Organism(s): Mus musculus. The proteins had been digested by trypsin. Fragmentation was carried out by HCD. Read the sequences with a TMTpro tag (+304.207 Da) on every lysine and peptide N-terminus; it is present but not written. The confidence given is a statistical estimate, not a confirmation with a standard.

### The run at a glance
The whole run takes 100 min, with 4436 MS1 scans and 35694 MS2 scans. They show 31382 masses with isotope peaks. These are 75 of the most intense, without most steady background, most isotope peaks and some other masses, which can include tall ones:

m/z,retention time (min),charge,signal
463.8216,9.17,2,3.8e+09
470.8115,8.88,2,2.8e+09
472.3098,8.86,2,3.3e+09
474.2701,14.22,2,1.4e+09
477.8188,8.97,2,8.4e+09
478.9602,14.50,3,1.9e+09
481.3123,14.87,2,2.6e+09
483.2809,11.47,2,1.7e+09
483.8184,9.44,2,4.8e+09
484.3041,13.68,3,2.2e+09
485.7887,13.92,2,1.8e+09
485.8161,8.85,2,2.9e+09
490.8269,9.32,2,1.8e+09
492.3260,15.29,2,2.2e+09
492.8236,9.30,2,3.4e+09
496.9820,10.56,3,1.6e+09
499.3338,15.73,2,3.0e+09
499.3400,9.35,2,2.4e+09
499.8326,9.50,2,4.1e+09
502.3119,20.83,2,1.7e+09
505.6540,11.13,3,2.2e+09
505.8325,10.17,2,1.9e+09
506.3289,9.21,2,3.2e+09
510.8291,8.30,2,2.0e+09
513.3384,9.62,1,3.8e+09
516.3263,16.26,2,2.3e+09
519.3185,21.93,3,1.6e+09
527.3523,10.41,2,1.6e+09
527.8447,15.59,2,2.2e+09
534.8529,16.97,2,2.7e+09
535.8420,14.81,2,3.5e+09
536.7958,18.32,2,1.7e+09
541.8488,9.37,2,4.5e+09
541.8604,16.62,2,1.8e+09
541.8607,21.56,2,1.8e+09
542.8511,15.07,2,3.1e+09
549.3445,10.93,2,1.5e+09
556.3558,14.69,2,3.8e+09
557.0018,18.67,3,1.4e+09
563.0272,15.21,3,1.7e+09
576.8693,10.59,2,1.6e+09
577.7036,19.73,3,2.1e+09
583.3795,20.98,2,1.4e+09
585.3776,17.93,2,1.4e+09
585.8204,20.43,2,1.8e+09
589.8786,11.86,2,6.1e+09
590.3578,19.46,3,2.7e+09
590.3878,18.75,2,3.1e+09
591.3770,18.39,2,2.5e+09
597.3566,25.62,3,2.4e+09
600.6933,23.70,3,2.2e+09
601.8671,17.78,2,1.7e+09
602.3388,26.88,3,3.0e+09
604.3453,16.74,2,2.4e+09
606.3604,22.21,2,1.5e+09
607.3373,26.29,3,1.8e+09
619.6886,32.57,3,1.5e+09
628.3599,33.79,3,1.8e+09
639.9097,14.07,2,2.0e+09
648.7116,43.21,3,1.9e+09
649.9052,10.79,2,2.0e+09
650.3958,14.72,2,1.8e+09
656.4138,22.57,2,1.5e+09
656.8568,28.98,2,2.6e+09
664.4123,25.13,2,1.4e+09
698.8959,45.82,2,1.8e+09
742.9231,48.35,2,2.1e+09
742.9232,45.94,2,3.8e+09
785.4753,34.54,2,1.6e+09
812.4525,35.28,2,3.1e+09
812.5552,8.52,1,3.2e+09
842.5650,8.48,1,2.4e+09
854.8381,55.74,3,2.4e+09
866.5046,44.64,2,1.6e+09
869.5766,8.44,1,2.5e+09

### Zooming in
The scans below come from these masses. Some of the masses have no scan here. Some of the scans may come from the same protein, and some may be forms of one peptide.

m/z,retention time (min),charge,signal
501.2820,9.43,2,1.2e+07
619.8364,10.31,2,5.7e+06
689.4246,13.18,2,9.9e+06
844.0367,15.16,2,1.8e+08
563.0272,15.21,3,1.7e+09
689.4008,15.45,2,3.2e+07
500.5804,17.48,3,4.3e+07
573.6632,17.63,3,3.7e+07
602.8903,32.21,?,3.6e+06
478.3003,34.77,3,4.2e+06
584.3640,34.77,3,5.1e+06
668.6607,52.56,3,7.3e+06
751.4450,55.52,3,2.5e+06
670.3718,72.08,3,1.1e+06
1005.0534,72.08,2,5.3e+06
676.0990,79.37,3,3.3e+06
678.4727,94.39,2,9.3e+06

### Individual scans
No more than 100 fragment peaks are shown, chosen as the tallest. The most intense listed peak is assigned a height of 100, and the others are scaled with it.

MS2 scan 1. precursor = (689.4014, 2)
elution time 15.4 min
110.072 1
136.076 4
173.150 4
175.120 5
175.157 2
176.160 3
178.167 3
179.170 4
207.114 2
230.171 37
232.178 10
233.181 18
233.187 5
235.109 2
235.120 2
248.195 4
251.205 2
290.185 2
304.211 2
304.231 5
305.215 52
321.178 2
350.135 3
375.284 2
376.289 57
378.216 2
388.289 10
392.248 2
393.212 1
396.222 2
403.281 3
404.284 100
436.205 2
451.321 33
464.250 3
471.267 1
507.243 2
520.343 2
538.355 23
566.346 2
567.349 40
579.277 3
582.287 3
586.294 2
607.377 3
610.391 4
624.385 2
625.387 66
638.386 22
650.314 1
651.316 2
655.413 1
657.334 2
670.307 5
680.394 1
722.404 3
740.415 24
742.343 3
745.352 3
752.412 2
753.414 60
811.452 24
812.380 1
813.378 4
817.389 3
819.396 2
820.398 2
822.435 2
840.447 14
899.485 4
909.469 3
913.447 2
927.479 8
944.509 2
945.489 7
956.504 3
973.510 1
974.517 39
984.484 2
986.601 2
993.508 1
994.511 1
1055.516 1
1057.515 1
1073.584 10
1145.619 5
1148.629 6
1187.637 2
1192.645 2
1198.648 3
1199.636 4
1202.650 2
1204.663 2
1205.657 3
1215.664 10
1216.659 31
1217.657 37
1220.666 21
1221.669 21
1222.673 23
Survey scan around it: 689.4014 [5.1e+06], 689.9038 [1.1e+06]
First choice: VYADSSK (99%)
Protein: Tripartite motif-containing protein 14 (Trim14, Q8BVW3)
Marked peaks:
b1	404.284
y3	625.387
b4	753.414
a1	376.289
whole tag	305.215
b2	567.349
y6	974.517
y1	451.321
y5	811.452
y4	740.415
y2	538.355
b3	638.386
b5	840.447
b6	927.479
a3	610.391
a6	899.485
imm(Y)	136.076
int YAD	350.135
b6-H2O	909.469
y3-H2O	607.377
y6-H2O	956.504
y4-H2O	722.404
b5-H2O	822.435
int YA-CO	207.114
int YA	235.109
y2-H2O	520.343
p-H2O 2+	680.394

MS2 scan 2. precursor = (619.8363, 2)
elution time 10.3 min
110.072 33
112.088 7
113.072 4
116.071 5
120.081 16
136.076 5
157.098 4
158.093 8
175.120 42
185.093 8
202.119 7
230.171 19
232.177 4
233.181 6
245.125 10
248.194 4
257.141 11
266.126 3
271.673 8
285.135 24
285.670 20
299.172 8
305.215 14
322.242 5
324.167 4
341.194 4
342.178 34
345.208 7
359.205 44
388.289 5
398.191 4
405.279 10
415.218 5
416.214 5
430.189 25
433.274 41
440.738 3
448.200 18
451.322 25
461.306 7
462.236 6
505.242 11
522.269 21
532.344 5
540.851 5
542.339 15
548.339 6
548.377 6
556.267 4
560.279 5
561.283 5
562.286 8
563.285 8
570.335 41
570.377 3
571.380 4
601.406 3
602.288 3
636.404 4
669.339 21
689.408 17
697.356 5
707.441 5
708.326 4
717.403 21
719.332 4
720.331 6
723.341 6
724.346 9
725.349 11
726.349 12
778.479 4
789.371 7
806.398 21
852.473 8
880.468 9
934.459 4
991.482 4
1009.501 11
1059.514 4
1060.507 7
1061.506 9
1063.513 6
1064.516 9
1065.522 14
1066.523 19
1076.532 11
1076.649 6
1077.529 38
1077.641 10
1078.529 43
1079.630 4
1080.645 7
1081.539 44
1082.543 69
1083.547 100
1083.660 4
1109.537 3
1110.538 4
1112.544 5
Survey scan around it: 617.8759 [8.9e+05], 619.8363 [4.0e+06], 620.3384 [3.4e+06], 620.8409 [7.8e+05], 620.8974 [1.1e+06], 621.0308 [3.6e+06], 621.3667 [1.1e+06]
First choice: QHFYPSR (98%)
Protein: Eukaryotic translation initiation factor 4 gamma 1 (Eif4g1, Q6NZJ6)
Marked peaks:
y3	359.205
y1	175.120
b2	570.335
b1	433.274
y3-NH3	342.178
imm(H)	110.072
y4	522.269
y6	806.398
b3	717.403
y5	669.339
int HFY	448.200
a3	689.408
imm(F)	120.081
a2	542.339
whole tag	305.215
y4-NH3	505.242
a1	405.279
y2-NH3	245.125
b4	880.468
y1-NH3	158.093
a4	852.473
imm(R-NH3)	112.088
y6-NH3	789.371
imm(Y)	136.076
y3-H2O	341.194
b4 2+	440.738

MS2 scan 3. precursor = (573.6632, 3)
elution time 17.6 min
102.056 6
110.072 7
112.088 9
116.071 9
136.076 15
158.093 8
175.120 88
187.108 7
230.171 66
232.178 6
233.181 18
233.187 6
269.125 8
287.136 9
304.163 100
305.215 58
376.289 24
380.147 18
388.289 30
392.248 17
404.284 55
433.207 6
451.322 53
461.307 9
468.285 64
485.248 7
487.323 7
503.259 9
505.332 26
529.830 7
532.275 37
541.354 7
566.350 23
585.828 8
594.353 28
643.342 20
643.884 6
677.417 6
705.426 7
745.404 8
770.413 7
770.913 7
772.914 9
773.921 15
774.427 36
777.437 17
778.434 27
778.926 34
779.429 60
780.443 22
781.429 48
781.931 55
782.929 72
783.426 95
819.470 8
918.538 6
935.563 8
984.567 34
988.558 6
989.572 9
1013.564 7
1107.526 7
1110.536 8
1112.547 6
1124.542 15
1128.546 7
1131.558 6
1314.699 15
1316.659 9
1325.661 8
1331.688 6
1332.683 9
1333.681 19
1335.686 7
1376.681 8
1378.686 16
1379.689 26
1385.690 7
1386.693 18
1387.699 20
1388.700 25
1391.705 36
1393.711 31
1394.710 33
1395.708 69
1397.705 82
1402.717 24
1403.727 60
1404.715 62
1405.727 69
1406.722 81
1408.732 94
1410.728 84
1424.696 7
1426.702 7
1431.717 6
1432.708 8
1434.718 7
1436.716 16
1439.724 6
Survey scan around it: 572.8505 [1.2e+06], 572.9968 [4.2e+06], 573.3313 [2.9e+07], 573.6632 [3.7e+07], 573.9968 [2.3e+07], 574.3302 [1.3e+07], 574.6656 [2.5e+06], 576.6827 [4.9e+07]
First choice: SFSKEVEER (90%)
Protein: Eukaryotic translation initiation factor 4 gamma 1 (Eif4g1, Q6NZJ6)
Marked peaks:
y2	304.163
y1	175.120
whole tag	305.215
y4	532.275
b5 2+	594.353
b1	392.248
imm(R-NH3)	112.088
y2-NH3	287.136
y1-NH3	158.093
b4 2+	529.830
y3	433.207
b6 2+	643.884
imm(E)	102.056

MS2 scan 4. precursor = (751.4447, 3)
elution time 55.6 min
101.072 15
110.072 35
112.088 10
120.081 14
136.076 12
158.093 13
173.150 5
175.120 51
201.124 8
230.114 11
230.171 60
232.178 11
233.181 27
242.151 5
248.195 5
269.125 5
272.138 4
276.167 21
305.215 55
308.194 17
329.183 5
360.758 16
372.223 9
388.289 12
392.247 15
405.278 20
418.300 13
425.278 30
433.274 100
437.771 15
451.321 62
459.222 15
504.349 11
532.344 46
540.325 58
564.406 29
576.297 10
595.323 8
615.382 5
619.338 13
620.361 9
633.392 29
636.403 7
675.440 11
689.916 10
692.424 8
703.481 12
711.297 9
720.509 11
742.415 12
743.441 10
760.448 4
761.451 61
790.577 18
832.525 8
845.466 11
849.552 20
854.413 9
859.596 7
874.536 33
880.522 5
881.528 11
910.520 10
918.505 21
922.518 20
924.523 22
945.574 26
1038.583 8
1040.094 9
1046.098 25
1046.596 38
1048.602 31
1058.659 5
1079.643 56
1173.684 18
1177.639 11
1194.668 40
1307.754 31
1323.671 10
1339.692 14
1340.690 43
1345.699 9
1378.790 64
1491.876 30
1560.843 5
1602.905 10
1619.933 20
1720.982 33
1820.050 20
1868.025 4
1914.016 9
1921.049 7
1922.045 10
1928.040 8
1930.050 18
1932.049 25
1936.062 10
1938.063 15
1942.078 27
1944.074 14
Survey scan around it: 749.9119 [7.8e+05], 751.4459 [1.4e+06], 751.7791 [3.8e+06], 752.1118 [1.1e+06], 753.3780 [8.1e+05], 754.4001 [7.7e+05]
First choice: QVTQLAIDTEERLK (99%)
Protein: Eukaryotic translation initiation factor 4 gamma 1 (Eif4g1, Q6NZJ6)
Marked peaks:
b1	433.274
y9	1378.790
y1	451.321
b4	761.451
y6 2+	540.325
y6	1079.643
whole tag	305.215
b2	532.344
y7	1194.668
y12	1720.982
b5	874.536
y8	1307.754
y4 2+	425.278
y10	1491.876
b3	633.392
y2	564.406
b6	945.574
y4	849.552
y13	1820.050
a1	405.278
y11	1619.933
b8	1173.684
y3 2+	360.758
imm(Q)	101.072
y3-NH3	703.481
y7-NH3	1177.639
a2	504.349
y3	720.509
int TQ	230.114
imm(R-NH3)	112.088
b4-H2O	743.441
y11-NH3	1602.905
y4-NH3	832.525
int VT	201.124
b7	1058.659
int VTQ	329.183
b3-H2O	615.382
int QL	242.151

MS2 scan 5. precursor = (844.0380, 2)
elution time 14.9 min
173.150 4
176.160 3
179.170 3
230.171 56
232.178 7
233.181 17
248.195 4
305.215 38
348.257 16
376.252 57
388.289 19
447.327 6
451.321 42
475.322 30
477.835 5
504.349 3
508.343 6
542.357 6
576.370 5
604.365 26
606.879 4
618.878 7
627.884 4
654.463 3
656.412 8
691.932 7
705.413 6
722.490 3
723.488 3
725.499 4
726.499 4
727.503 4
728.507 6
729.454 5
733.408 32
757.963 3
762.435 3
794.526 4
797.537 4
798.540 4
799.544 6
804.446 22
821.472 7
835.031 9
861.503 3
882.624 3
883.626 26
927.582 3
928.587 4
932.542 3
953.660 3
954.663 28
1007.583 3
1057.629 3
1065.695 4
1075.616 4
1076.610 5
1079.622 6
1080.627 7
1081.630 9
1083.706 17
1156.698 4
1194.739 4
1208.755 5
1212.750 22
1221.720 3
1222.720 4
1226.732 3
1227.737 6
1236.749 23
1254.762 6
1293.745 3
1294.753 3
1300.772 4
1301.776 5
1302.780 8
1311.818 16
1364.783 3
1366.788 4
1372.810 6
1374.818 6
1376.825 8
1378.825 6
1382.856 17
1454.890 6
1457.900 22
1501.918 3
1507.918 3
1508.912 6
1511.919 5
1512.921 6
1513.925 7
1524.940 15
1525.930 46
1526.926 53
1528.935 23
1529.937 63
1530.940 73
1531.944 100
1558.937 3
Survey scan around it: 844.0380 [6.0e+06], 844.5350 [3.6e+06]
First choice: AVEEAKK (99%)
Protein: Alpha-aminoadipic semialdehyde dehydrogenase (Aldh7a1, Q9DBF1)
Marked peaks:
b1	376.252
y1	451.321
whole tag	305.215
b4	733.408
b2	475.322
y3	954.663
b3	604.365
y2	883.626
b6	1236.749
y5	1212.750
b5	804.446
y4	1083.706
y6	1311.818
a1	348.257
p-H2O 2+	835.031
y6 2+	656.412
b6 2+	618.878
a4	705.413
a2	447.327
y4 2+	542.357
a6	1208.755
a3	576.370
y5 2+	606.879
y5-H2O	1194.739
y4-H2O	1065.695
int EEAK	762.435

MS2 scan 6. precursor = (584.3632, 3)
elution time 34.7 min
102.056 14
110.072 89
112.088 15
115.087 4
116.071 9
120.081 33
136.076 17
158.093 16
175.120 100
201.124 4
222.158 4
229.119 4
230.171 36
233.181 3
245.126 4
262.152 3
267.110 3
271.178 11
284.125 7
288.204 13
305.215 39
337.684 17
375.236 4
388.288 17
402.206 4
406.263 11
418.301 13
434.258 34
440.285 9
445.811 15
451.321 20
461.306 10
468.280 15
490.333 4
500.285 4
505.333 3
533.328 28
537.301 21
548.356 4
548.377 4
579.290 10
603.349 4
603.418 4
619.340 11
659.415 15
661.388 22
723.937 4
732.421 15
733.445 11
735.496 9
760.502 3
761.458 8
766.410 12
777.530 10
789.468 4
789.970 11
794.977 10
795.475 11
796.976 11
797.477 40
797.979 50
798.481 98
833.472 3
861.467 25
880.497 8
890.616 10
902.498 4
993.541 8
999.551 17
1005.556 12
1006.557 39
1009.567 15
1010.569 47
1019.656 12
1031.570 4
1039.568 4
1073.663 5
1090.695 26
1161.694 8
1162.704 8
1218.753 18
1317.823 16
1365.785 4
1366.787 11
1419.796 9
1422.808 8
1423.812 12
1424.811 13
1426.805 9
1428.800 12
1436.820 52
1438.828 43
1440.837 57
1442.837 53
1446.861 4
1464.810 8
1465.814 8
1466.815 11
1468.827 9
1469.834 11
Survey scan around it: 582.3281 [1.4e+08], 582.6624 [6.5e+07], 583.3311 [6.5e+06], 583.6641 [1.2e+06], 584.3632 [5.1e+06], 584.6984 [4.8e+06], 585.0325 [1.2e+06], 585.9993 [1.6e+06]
First choice: EVQAEIGKLR (99%)
Protein: E3 ubiquitin-protein ligase BRE1B (Rnf40, Q3U319)
Marked peaks:
y1	175.120
whole tag	305.215
b1	434.258
b2	533.328
y7	1090.695
b5	861.467
b3	661.388
y8	1218.753
y1-NH3	158.093
y9	1317.823
b4	732.421
imm(R-NH3)	112.088
y9 2+	659.415
y5 2+	445.811
imm(E)	102.056
y2	288.204
y6	1019.656
y2-NH3	271.178
a1	406.263
y5	890.616
y4	777.530
y7-NH3	1073.663
int IGK	603.418
b8-NH3	1446.861
b7	1031.570
y4-NH3	760.502
a2	505.333
a5	833.472

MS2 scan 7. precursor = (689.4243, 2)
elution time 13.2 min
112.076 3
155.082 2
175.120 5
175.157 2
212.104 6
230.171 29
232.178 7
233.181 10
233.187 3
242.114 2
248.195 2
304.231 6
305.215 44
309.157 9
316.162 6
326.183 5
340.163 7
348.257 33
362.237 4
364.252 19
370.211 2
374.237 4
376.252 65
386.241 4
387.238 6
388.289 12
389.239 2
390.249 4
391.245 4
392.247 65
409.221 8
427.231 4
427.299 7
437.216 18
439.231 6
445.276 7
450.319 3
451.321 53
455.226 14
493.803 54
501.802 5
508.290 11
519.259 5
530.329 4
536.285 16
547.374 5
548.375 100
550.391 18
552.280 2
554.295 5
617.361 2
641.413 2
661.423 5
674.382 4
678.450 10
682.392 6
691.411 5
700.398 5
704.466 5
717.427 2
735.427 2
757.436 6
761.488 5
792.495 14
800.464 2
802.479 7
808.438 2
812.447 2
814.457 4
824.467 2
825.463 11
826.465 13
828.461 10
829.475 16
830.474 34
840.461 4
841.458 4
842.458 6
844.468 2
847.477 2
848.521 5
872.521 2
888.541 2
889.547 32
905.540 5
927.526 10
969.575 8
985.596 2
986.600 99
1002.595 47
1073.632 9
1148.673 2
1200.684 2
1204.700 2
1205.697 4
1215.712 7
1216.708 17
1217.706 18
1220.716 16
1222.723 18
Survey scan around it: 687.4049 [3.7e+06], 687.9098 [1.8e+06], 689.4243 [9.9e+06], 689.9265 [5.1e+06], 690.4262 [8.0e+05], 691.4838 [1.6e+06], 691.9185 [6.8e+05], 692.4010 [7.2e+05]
First choice: SPPNQVK (99%)
Protein: Aldose reductase-related protein 2 (Akr1b8, P45377) (or a close relative)
Marked peaks:
y6	986.600
b1	392.247
y6 2+	493.803
y1	451.321
whole tag	305.215
y5	889.547
a1	364.252
y2	550.391
int PPNQ	437.216
int PPNQV	536.285
y4	792.495
b5	828.461
y3	678.450
b6	927.526
int PPN	309.157
y6-NH3	969.575
int PNQ	340.163
y5 2+	445.276
int PNQV	439.231
b4-H2O	682.392
y3-NH3	661.423
b4	700.398
a5	800.464
y5-NH3	872.521

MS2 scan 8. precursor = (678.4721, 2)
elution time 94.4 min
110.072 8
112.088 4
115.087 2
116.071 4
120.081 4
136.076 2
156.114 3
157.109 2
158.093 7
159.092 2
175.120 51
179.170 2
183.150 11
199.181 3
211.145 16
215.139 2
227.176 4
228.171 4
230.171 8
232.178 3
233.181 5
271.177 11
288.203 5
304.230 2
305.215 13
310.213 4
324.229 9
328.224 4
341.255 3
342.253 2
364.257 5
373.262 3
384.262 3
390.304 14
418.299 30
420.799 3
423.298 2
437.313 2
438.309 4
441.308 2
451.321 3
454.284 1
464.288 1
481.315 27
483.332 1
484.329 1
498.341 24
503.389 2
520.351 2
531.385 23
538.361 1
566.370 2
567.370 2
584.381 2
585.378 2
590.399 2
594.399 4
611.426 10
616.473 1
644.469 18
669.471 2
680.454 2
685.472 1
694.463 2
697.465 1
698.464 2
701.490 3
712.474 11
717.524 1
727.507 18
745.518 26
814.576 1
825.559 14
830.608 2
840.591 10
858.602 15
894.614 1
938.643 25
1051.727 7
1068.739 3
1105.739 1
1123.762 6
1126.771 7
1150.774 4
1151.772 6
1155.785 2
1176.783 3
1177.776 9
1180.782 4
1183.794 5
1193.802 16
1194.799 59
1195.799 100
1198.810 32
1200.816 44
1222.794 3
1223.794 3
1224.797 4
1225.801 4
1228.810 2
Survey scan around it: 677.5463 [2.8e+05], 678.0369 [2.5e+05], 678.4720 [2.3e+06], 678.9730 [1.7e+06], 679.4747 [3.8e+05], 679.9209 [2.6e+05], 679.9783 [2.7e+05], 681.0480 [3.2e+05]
First choice: LLLTLPLLR (99%)
Protein: Steroid hormone receptor ERR1 (Esrra, O08580) (or a close relative)
Marked peaks:
y1	175.120
b1	418.299
y4-NH3	481.315
b4	745.518
y8	938.643
y4	498.341
b2	531.385
b4-H2O	727.507
b3	644.469
int LP	211.145
b5	858.602
y7	825.559
a1	390.304
whole tag	305.215
y6	712.474
y2-NH3	271.177
int LP-CO	183.150
y5	611.426
b5-H2O	840.591
int LPL	324.229
y1-NH3	158.093
y2	288.203
int LLT-H2O	310.213
y5-NH3	594.399
int LL	227.176
int LLT	328.224
imm(R-NH3)	112.088
y3-NH3	384.262
int LL-CO	199.181
b7	1068.739
a5	830.608
a2	503.389
int LT	215.139
int LLTL	441.308
y1-H2O	157.109
y6-H2O	694.463
p-H2O 2+	669.471
int LPLL	437.313
a4	717.524
a3	616.473

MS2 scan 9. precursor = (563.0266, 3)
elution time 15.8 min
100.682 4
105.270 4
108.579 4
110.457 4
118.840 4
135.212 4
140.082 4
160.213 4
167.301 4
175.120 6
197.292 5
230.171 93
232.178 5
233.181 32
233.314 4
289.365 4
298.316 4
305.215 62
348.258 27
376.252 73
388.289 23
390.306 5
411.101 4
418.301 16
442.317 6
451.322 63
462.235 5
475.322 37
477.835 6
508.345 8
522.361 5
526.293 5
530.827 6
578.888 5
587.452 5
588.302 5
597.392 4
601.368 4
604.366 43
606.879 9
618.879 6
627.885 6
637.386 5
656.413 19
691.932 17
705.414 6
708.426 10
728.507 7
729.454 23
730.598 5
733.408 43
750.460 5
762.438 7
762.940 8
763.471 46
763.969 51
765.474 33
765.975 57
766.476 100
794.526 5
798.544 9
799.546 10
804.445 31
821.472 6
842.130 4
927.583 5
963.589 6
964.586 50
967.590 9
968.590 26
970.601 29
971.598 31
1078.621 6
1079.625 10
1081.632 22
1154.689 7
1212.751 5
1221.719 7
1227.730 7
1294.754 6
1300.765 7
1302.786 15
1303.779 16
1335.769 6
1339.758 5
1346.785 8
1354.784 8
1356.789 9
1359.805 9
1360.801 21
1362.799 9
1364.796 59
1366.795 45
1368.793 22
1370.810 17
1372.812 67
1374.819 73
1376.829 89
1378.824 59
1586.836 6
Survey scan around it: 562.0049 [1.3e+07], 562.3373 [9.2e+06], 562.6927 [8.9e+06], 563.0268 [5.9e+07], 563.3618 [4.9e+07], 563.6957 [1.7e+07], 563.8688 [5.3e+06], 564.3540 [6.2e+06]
The same neutral mass as scan 5, in a different charge state. The peaks in common include scan 5's b3, b4, b5, b6 2+, y1, y5, y5 2+ and y6 2+.
First choice: AVEEAKK (99%)
Protein: Alpha-aminoadipic semialdehyde dehydrogenase (Aldh7a1, Q9DBF1)
Marked peaks:
b1	376.252
y1	451.322
whole tag	305.215
b3	604.366
b4	733.408
b2	475.322
b5	804.445
a1	348.258
y6 2+	656.413
y5 2+	606.879
a4	705.414
y2 2+	442.317
b6 2+	618.879
y3 2+	477.835
y5	1212.751

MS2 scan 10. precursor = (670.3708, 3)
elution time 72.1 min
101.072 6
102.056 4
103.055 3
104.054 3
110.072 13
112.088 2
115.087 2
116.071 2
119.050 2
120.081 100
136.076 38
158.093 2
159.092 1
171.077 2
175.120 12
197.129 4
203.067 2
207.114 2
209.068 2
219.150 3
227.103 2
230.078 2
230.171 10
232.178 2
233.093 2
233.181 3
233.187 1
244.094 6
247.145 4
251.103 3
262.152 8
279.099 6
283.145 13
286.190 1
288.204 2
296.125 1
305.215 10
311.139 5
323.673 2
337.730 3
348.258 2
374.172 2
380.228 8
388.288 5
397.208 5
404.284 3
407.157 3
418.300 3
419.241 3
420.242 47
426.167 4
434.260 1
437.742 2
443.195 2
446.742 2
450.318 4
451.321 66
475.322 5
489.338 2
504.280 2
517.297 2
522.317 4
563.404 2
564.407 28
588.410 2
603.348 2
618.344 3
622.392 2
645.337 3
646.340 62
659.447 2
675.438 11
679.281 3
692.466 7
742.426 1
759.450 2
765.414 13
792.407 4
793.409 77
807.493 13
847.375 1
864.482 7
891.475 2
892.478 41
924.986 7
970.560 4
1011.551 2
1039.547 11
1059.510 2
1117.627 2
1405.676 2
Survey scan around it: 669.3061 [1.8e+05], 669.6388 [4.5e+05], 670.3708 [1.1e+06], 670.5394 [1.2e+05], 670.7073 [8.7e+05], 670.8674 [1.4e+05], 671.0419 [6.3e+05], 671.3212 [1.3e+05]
First choice: DPEFVFYDQLK (99%)
Protein: BOS complex subunit NCLN (Ncln, Q8VCM8)
Marked peaks:
imm(F)	120.081
b4	793.409
y1	451.321
b3	646.340
b1	420.242
b5	892.478
imm(Y)	136.076
y2	564.407
a4	765.414
int FY-CO	283.145
y4	807.493
y3-NH3	675.438
b6	1039.547
whole tag	305.215
y3	692.466
a5	864.482
int YD	279.099
int DQ	244.094
imm(Q)	101.072
int FY	311.139
y5	970.560
imm(E)	102.056
int FYD	426.167
int FV	247.145
int FV-CO	219.150
a3	618.344
int YDQ	407.157
int YD-CO	251.103
int PEF	374.172
b2	517.297
y6	1117.627
int PE	227.103
a6	1011.551
Probable second peptide in the scan: VAIAQFSDDVRLESR [z=3] - y1 175.120, y2 262.152, b2 475.322, y4 504.280, b3 588.410, b4 659.447, y6 759.450

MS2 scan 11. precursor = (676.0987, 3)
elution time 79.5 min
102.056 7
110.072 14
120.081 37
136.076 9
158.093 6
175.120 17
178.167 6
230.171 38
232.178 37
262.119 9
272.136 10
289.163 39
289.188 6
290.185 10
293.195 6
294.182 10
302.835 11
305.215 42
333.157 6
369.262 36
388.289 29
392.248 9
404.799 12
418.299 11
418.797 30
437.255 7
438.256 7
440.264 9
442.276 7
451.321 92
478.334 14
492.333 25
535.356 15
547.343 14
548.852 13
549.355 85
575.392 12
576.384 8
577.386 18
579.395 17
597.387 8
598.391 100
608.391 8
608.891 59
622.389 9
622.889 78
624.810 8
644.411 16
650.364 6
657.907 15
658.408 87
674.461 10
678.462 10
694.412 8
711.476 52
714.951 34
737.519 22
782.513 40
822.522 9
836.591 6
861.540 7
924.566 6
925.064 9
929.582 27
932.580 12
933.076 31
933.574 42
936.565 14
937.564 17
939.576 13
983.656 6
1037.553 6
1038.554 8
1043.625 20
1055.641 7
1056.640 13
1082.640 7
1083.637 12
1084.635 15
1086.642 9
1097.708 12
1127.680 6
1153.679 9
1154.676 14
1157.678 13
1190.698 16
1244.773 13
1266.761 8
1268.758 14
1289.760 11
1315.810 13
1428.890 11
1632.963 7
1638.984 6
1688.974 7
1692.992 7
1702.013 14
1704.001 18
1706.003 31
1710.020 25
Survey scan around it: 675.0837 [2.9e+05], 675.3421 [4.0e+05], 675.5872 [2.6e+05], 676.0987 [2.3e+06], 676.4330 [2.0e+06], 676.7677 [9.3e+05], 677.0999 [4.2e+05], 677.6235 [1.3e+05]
First choice: KVFNFALFK (99%)
Protein: Monocarboxylate transporter 10 (Slc16a10, Q3U9N9)
Marked peaks:
y2	598.391
y1	451.321
b6 2+	658.408
b4 2+	549.355
b5 2+	622.889
y3	711.476
whole tag	305.215
y4	782.513
imm(F)	120.081
b1 2+	369.262
b7 2+	714.951
b2 2+	418.797
y5	929.582
b3 2+	492.333
b1	737.519
y6	1043.625
y7	1190.698
b5	1244.773
b6	1315.810
b4	1097.708
y8	1289.760
b7	1428.890
int FN	262.119
b2	836.591
int NFA	333.157
b3	983.656

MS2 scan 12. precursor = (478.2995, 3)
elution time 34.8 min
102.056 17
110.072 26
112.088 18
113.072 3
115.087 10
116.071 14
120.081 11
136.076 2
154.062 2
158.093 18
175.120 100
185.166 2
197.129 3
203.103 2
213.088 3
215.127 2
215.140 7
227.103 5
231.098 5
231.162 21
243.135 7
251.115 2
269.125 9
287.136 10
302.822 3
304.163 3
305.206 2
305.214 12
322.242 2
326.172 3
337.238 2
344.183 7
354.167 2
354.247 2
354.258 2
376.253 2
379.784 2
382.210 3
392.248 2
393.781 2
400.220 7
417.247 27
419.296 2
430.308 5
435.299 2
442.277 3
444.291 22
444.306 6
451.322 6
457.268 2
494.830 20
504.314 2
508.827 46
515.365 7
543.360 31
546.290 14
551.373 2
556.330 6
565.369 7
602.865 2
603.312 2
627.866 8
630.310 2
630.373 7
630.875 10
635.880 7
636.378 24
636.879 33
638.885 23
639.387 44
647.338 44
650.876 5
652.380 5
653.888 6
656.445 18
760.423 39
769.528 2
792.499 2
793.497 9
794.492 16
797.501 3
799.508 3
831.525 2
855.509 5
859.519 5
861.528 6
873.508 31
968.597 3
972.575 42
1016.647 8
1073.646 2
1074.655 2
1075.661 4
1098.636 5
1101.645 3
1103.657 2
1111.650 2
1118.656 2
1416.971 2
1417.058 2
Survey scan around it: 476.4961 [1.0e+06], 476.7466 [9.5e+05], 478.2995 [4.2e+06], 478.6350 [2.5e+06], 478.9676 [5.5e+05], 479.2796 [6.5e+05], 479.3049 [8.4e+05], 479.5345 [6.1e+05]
First choice: RVILTELER (99%)
Protein: Bifunctional apoptosis regulator (Bfar, Q8R079)
Marked peaks:
y1	175.120
b6 2+	508.827
y5	647.338
y8	972.575
y6	760.423
b2-NH3	543.360
y7	873.508
y3	417.247
b1 2+	231.162
y1-NH3	158.093
b3-NH3	656.445
imm(R-NH3)	112.088
imm(E)	102.056
y4	546.290
whole tag	305.214
y2-NH3	287.136
b6	1016.647
int LT	215.140
b7 2+	565.369
int EL	243.135
int LTE	344.183
y3-NH3	400.220
b5 2+	444.306
int TE	231.098
y2	304.163
int LT-H2O	197.129
int LTE-H2O	326.172
int TE-H2O	213.088
b4-NH3	769.528
b4 2+	393.781
b5-H2O 2+	435.299
y5-NH3	630.310
b3 2+	337.238
int ILTE	457.268
int TE-CO	203.103

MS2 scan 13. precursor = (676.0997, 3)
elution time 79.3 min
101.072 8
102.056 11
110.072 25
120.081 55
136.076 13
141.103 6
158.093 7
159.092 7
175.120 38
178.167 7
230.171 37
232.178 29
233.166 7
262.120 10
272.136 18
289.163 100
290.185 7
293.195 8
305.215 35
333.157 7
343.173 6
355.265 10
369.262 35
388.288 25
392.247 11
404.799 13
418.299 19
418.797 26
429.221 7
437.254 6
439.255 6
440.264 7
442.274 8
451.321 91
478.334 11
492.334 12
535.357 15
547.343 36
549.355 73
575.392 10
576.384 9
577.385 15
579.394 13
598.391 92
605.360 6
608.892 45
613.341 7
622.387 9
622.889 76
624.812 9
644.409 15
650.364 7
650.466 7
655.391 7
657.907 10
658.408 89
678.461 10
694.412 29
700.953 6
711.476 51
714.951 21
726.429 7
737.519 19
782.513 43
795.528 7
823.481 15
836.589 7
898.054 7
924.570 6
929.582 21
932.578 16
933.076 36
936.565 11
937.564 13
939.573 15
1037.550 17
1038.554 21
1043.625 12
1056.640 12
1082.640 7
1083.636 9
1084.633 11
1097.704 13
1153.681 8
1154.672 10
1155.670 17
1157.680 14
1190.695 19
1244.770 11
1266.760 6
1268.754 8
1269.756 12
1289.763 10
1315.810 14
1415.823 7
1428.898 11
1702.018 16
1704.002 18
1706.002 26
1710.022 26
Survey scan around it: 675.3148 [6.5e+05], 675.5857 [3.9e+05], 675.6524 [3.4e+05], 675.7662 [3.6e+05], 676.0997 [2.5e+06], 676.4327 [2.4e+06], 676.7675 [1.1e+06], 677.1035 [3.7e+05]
The same precursor as scan 11 and at about the same time. Recurring here: that scan's y1, y2, y3, y4, y5, y6, y7 and y8.
First choice: KVFNFALFK (99%)
Protein: Monocarboxylate transporter 10 (Slc16a10, Q3U9N9)
Marked peaks:
y2	598.391
y1	451.321
b6 2+	658.408
b5 2+	622.889
b4 2+	549.355
imm(F)	120.081
y3	711.476
y4	782.513
whole tag	305.215
b1 2+	369.262
b2 2+	418.797
y5	929.582
b7 2+	714.951
b1	737.519
y7	1190.695
b6	1315.810
b4	1097.704
b3 2+	492.334
y6	1043.625
b7	1428.898
b5	1244.770
y8	1289.763
int FN	262.120
int NFA	333.157
b2	836.589

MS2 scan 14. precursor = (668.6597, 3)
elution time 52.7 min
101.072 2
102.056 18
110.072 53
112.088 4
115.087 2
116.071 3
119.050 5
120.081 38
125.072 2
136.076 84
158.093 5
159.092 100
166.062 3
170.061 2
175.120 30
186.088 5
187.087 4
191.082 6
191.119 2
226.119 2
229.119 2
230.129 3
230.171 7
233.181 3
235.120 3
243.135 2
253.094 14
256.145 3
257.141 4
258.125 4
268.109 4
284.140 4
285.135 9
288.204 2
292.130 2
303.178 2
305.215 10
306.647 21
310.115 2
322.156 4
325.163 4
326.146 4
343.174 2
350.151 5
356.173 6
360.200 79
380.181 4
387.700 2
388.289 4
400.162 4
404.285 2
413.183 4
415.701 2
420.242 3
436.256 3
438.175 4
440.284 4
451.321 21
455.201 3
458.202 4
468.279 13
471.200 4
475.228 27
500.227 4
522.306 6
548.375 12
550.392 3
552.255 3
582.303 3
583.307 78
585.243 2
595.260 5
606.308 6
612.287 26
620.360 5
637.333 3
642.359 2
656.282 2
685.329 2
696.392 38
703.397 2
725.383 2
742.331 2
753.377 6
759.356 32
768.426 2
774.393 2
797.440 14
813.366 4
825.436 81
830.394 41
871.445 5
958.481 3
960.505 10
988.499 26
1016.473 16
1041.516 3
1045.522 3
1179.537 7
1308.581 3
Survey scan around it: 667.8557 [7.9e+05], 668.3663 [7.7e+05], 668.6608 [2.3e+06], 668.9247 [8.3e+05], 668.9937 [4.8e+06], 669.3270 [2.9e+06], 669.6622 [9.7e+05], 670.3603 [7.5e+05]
First choice: YDLEYWAFHDGQR (99%)
Protein: Tripartite motif-containing protein 14 (Trim14, Q8BVW3)
Marked peaks:
imm(W)	159.092
imm(Y)	136.076
b4	825.436
y3	360.200
b2	583.307
imm(H)	110.072
y7	830.394
imm(F)	120.081
b3	696.392
y6	759.356
y1	175.120
y4	475.228
b5	988.499
y5	612.287
y5 2+	306.647
imm(E)	102.056
y8	1016.473
a4	797.440
int HD	253.094
b1	468.279
a5	960.505
whole tag	305.215
int FH	285.135
y9	1179.537
int AFH	356.173
y5-NH3	595.260
y1-NH3	158.093
int GQ	186.088
int YW	350.151
int HDGQ	438.175
y6 2+	380.181
y4-NH3	458.202
int FHD	400.162
y8-NH3 2+	500.227
imm(R-NH3)	112.088
int FH-CO	257.141
a1	440.284
int AFHD	471.200
y7-NH3	813.366
int WA	258.125
int YW-CO	322.156
y10	1308.581
int WA-CO	230.129
y6-NH3	742.331
int HDG	310.115
int DL	229.119
int LE	243.135
y3-NH3	343.174
y2	303.178
y7 2+	415.701
imm(Q)	101.072

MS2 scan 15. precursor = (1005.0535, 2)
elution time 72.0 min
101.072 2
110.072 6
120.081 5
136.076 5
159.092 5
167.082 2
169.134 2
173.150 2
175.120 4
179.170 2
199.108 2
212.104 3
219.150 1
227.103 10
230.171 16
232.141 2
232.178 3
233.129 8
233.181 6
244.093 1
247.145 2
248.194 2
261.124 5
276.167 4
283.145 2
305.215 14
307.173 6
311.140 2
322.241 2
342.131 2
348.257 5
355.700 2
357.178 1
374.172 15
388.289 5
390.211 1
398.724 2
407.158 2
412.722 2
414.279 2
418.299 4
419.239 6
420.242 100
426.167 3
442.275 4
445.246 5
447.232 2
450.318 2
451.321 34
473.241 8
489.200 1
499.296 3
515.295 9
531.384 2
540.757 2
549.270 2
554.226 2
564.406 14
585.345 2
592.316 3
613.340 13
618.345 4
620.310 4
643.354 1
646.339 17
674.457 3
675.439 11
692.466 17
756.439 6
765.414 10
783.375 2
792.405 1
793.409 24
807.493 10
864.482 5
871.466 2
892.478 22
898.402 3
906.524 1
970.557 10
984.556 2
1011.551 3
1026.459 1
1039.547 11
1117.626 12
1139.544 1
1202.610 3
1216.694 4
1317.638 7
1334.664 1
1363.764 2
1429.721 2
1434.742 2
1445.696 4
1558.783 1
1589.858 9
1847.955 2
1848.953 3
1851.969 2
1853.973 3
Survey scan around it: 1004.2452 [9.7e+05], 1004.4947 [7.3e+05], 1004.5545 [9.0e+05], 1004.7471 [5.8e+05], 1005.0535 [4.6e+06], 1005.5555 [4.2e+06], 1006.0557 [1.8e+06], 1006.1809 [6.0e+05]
The same neutral mass as scan 10, at another charge and at about the same time. Recurring here: scan 10's b5, b6, y1, y2, y3, y4, y5 and y6.
First choice: DPEFVFYDQLK (99%)
Protein: BOS complex subunit NCLN (Ncln, Q8VCM8)
Marked peaks:
b1	420.242
y1	451.321
b4	793.409
b5	892.478
b3	646.339
y3	692.466
int PEF	374.172
whole tag	305.215
y2	564.406
y6	1117.626
b6	1039.547
y3-NH3	675.439
y4	807.493
a4	765.414
int PE	227.103
y5	970.557
y10	1589.858
int PEFV	473.241
b8	1317.638
imm(Y)	136.076
imm(F)	120.081
a5	864.482
int PEFVF	620.310
a3	618.345
b9	1445.696
y7	1216.694
a6	1011.551
y3-H2O	674.457
int FYD	426.167
b7	1202.610
int FY-CO	283.145
int FV	247.145
int PE-CO	199.108
y8	1363.764
int PEFVFY	783.375
imm(Q)	101.072
int YDQ	407.158
int FY	311.140
int FYDQ	554.226
b10	1558.783
int DQ	244.093
int FV-CO	219.150
int DQL	357.178

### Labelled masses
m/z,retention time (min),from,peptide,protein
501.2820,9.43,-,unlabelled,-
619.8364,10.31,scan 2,QHFYPSR,Eif4g1
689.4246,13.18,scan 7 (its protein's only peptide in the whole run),SPPNQVK,Akr1b8 (or a close relative) (rests on one peptide)
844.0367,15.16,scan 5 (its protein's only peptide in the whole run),AVEEAKK,Aldh7a1 (rests on one peptide)
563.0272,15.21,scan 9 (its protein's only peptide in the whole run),AVEEAKK,Aldh7a1 (rests on one peptide)
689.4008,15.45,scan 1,VYADSSK,Trim14
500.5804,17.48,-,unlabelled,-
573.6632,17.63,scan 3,SFSKEVEER,Eif4g1
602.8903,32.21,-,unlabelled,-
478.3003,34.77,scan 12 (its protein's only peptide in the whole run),RVILTELER,Bfar (rests on one peptide)
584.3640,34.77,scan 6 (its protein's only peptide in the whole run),EVQAEIGKLR,Rnf40 (rests on one peptide)
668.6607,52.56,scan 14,YDLEYWAFHDGQR,Trim14
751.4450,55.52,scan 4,QVTQLAIDTEERLK,Eif4g1
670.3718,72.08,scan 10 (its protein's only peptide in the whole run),DPEFVFYDQLK,Ncln (rests on one peptide)
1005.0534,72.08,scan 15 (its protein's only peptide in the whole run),DPEFVFYDQLK,Ncln (rests on one peptide)
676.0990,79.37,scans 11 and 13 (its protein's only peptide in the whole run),KVFNFALFK,Slc16a10 (rests on one peptide)
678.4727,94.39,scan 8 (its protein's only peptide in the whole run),LLLTLPLLR,Esrra (or a close relative) (rests on one peptide)

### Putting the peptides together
- Scans 1 and 14: 2 peptides of Tripartite motif-containing protein 14 (Trim14, Q8BVW3). These scans cover residues 100-106 and 365-377 of its 440 residues.
- Scans 2, 3 and 4: 3 peptides of Eukaryotic translation initiation factor 4 gamma 1 (Eif4g1, Q6NZJ6). These scans cover residues 56-62, 786-799 and 1187-1195 of its 1600 residues.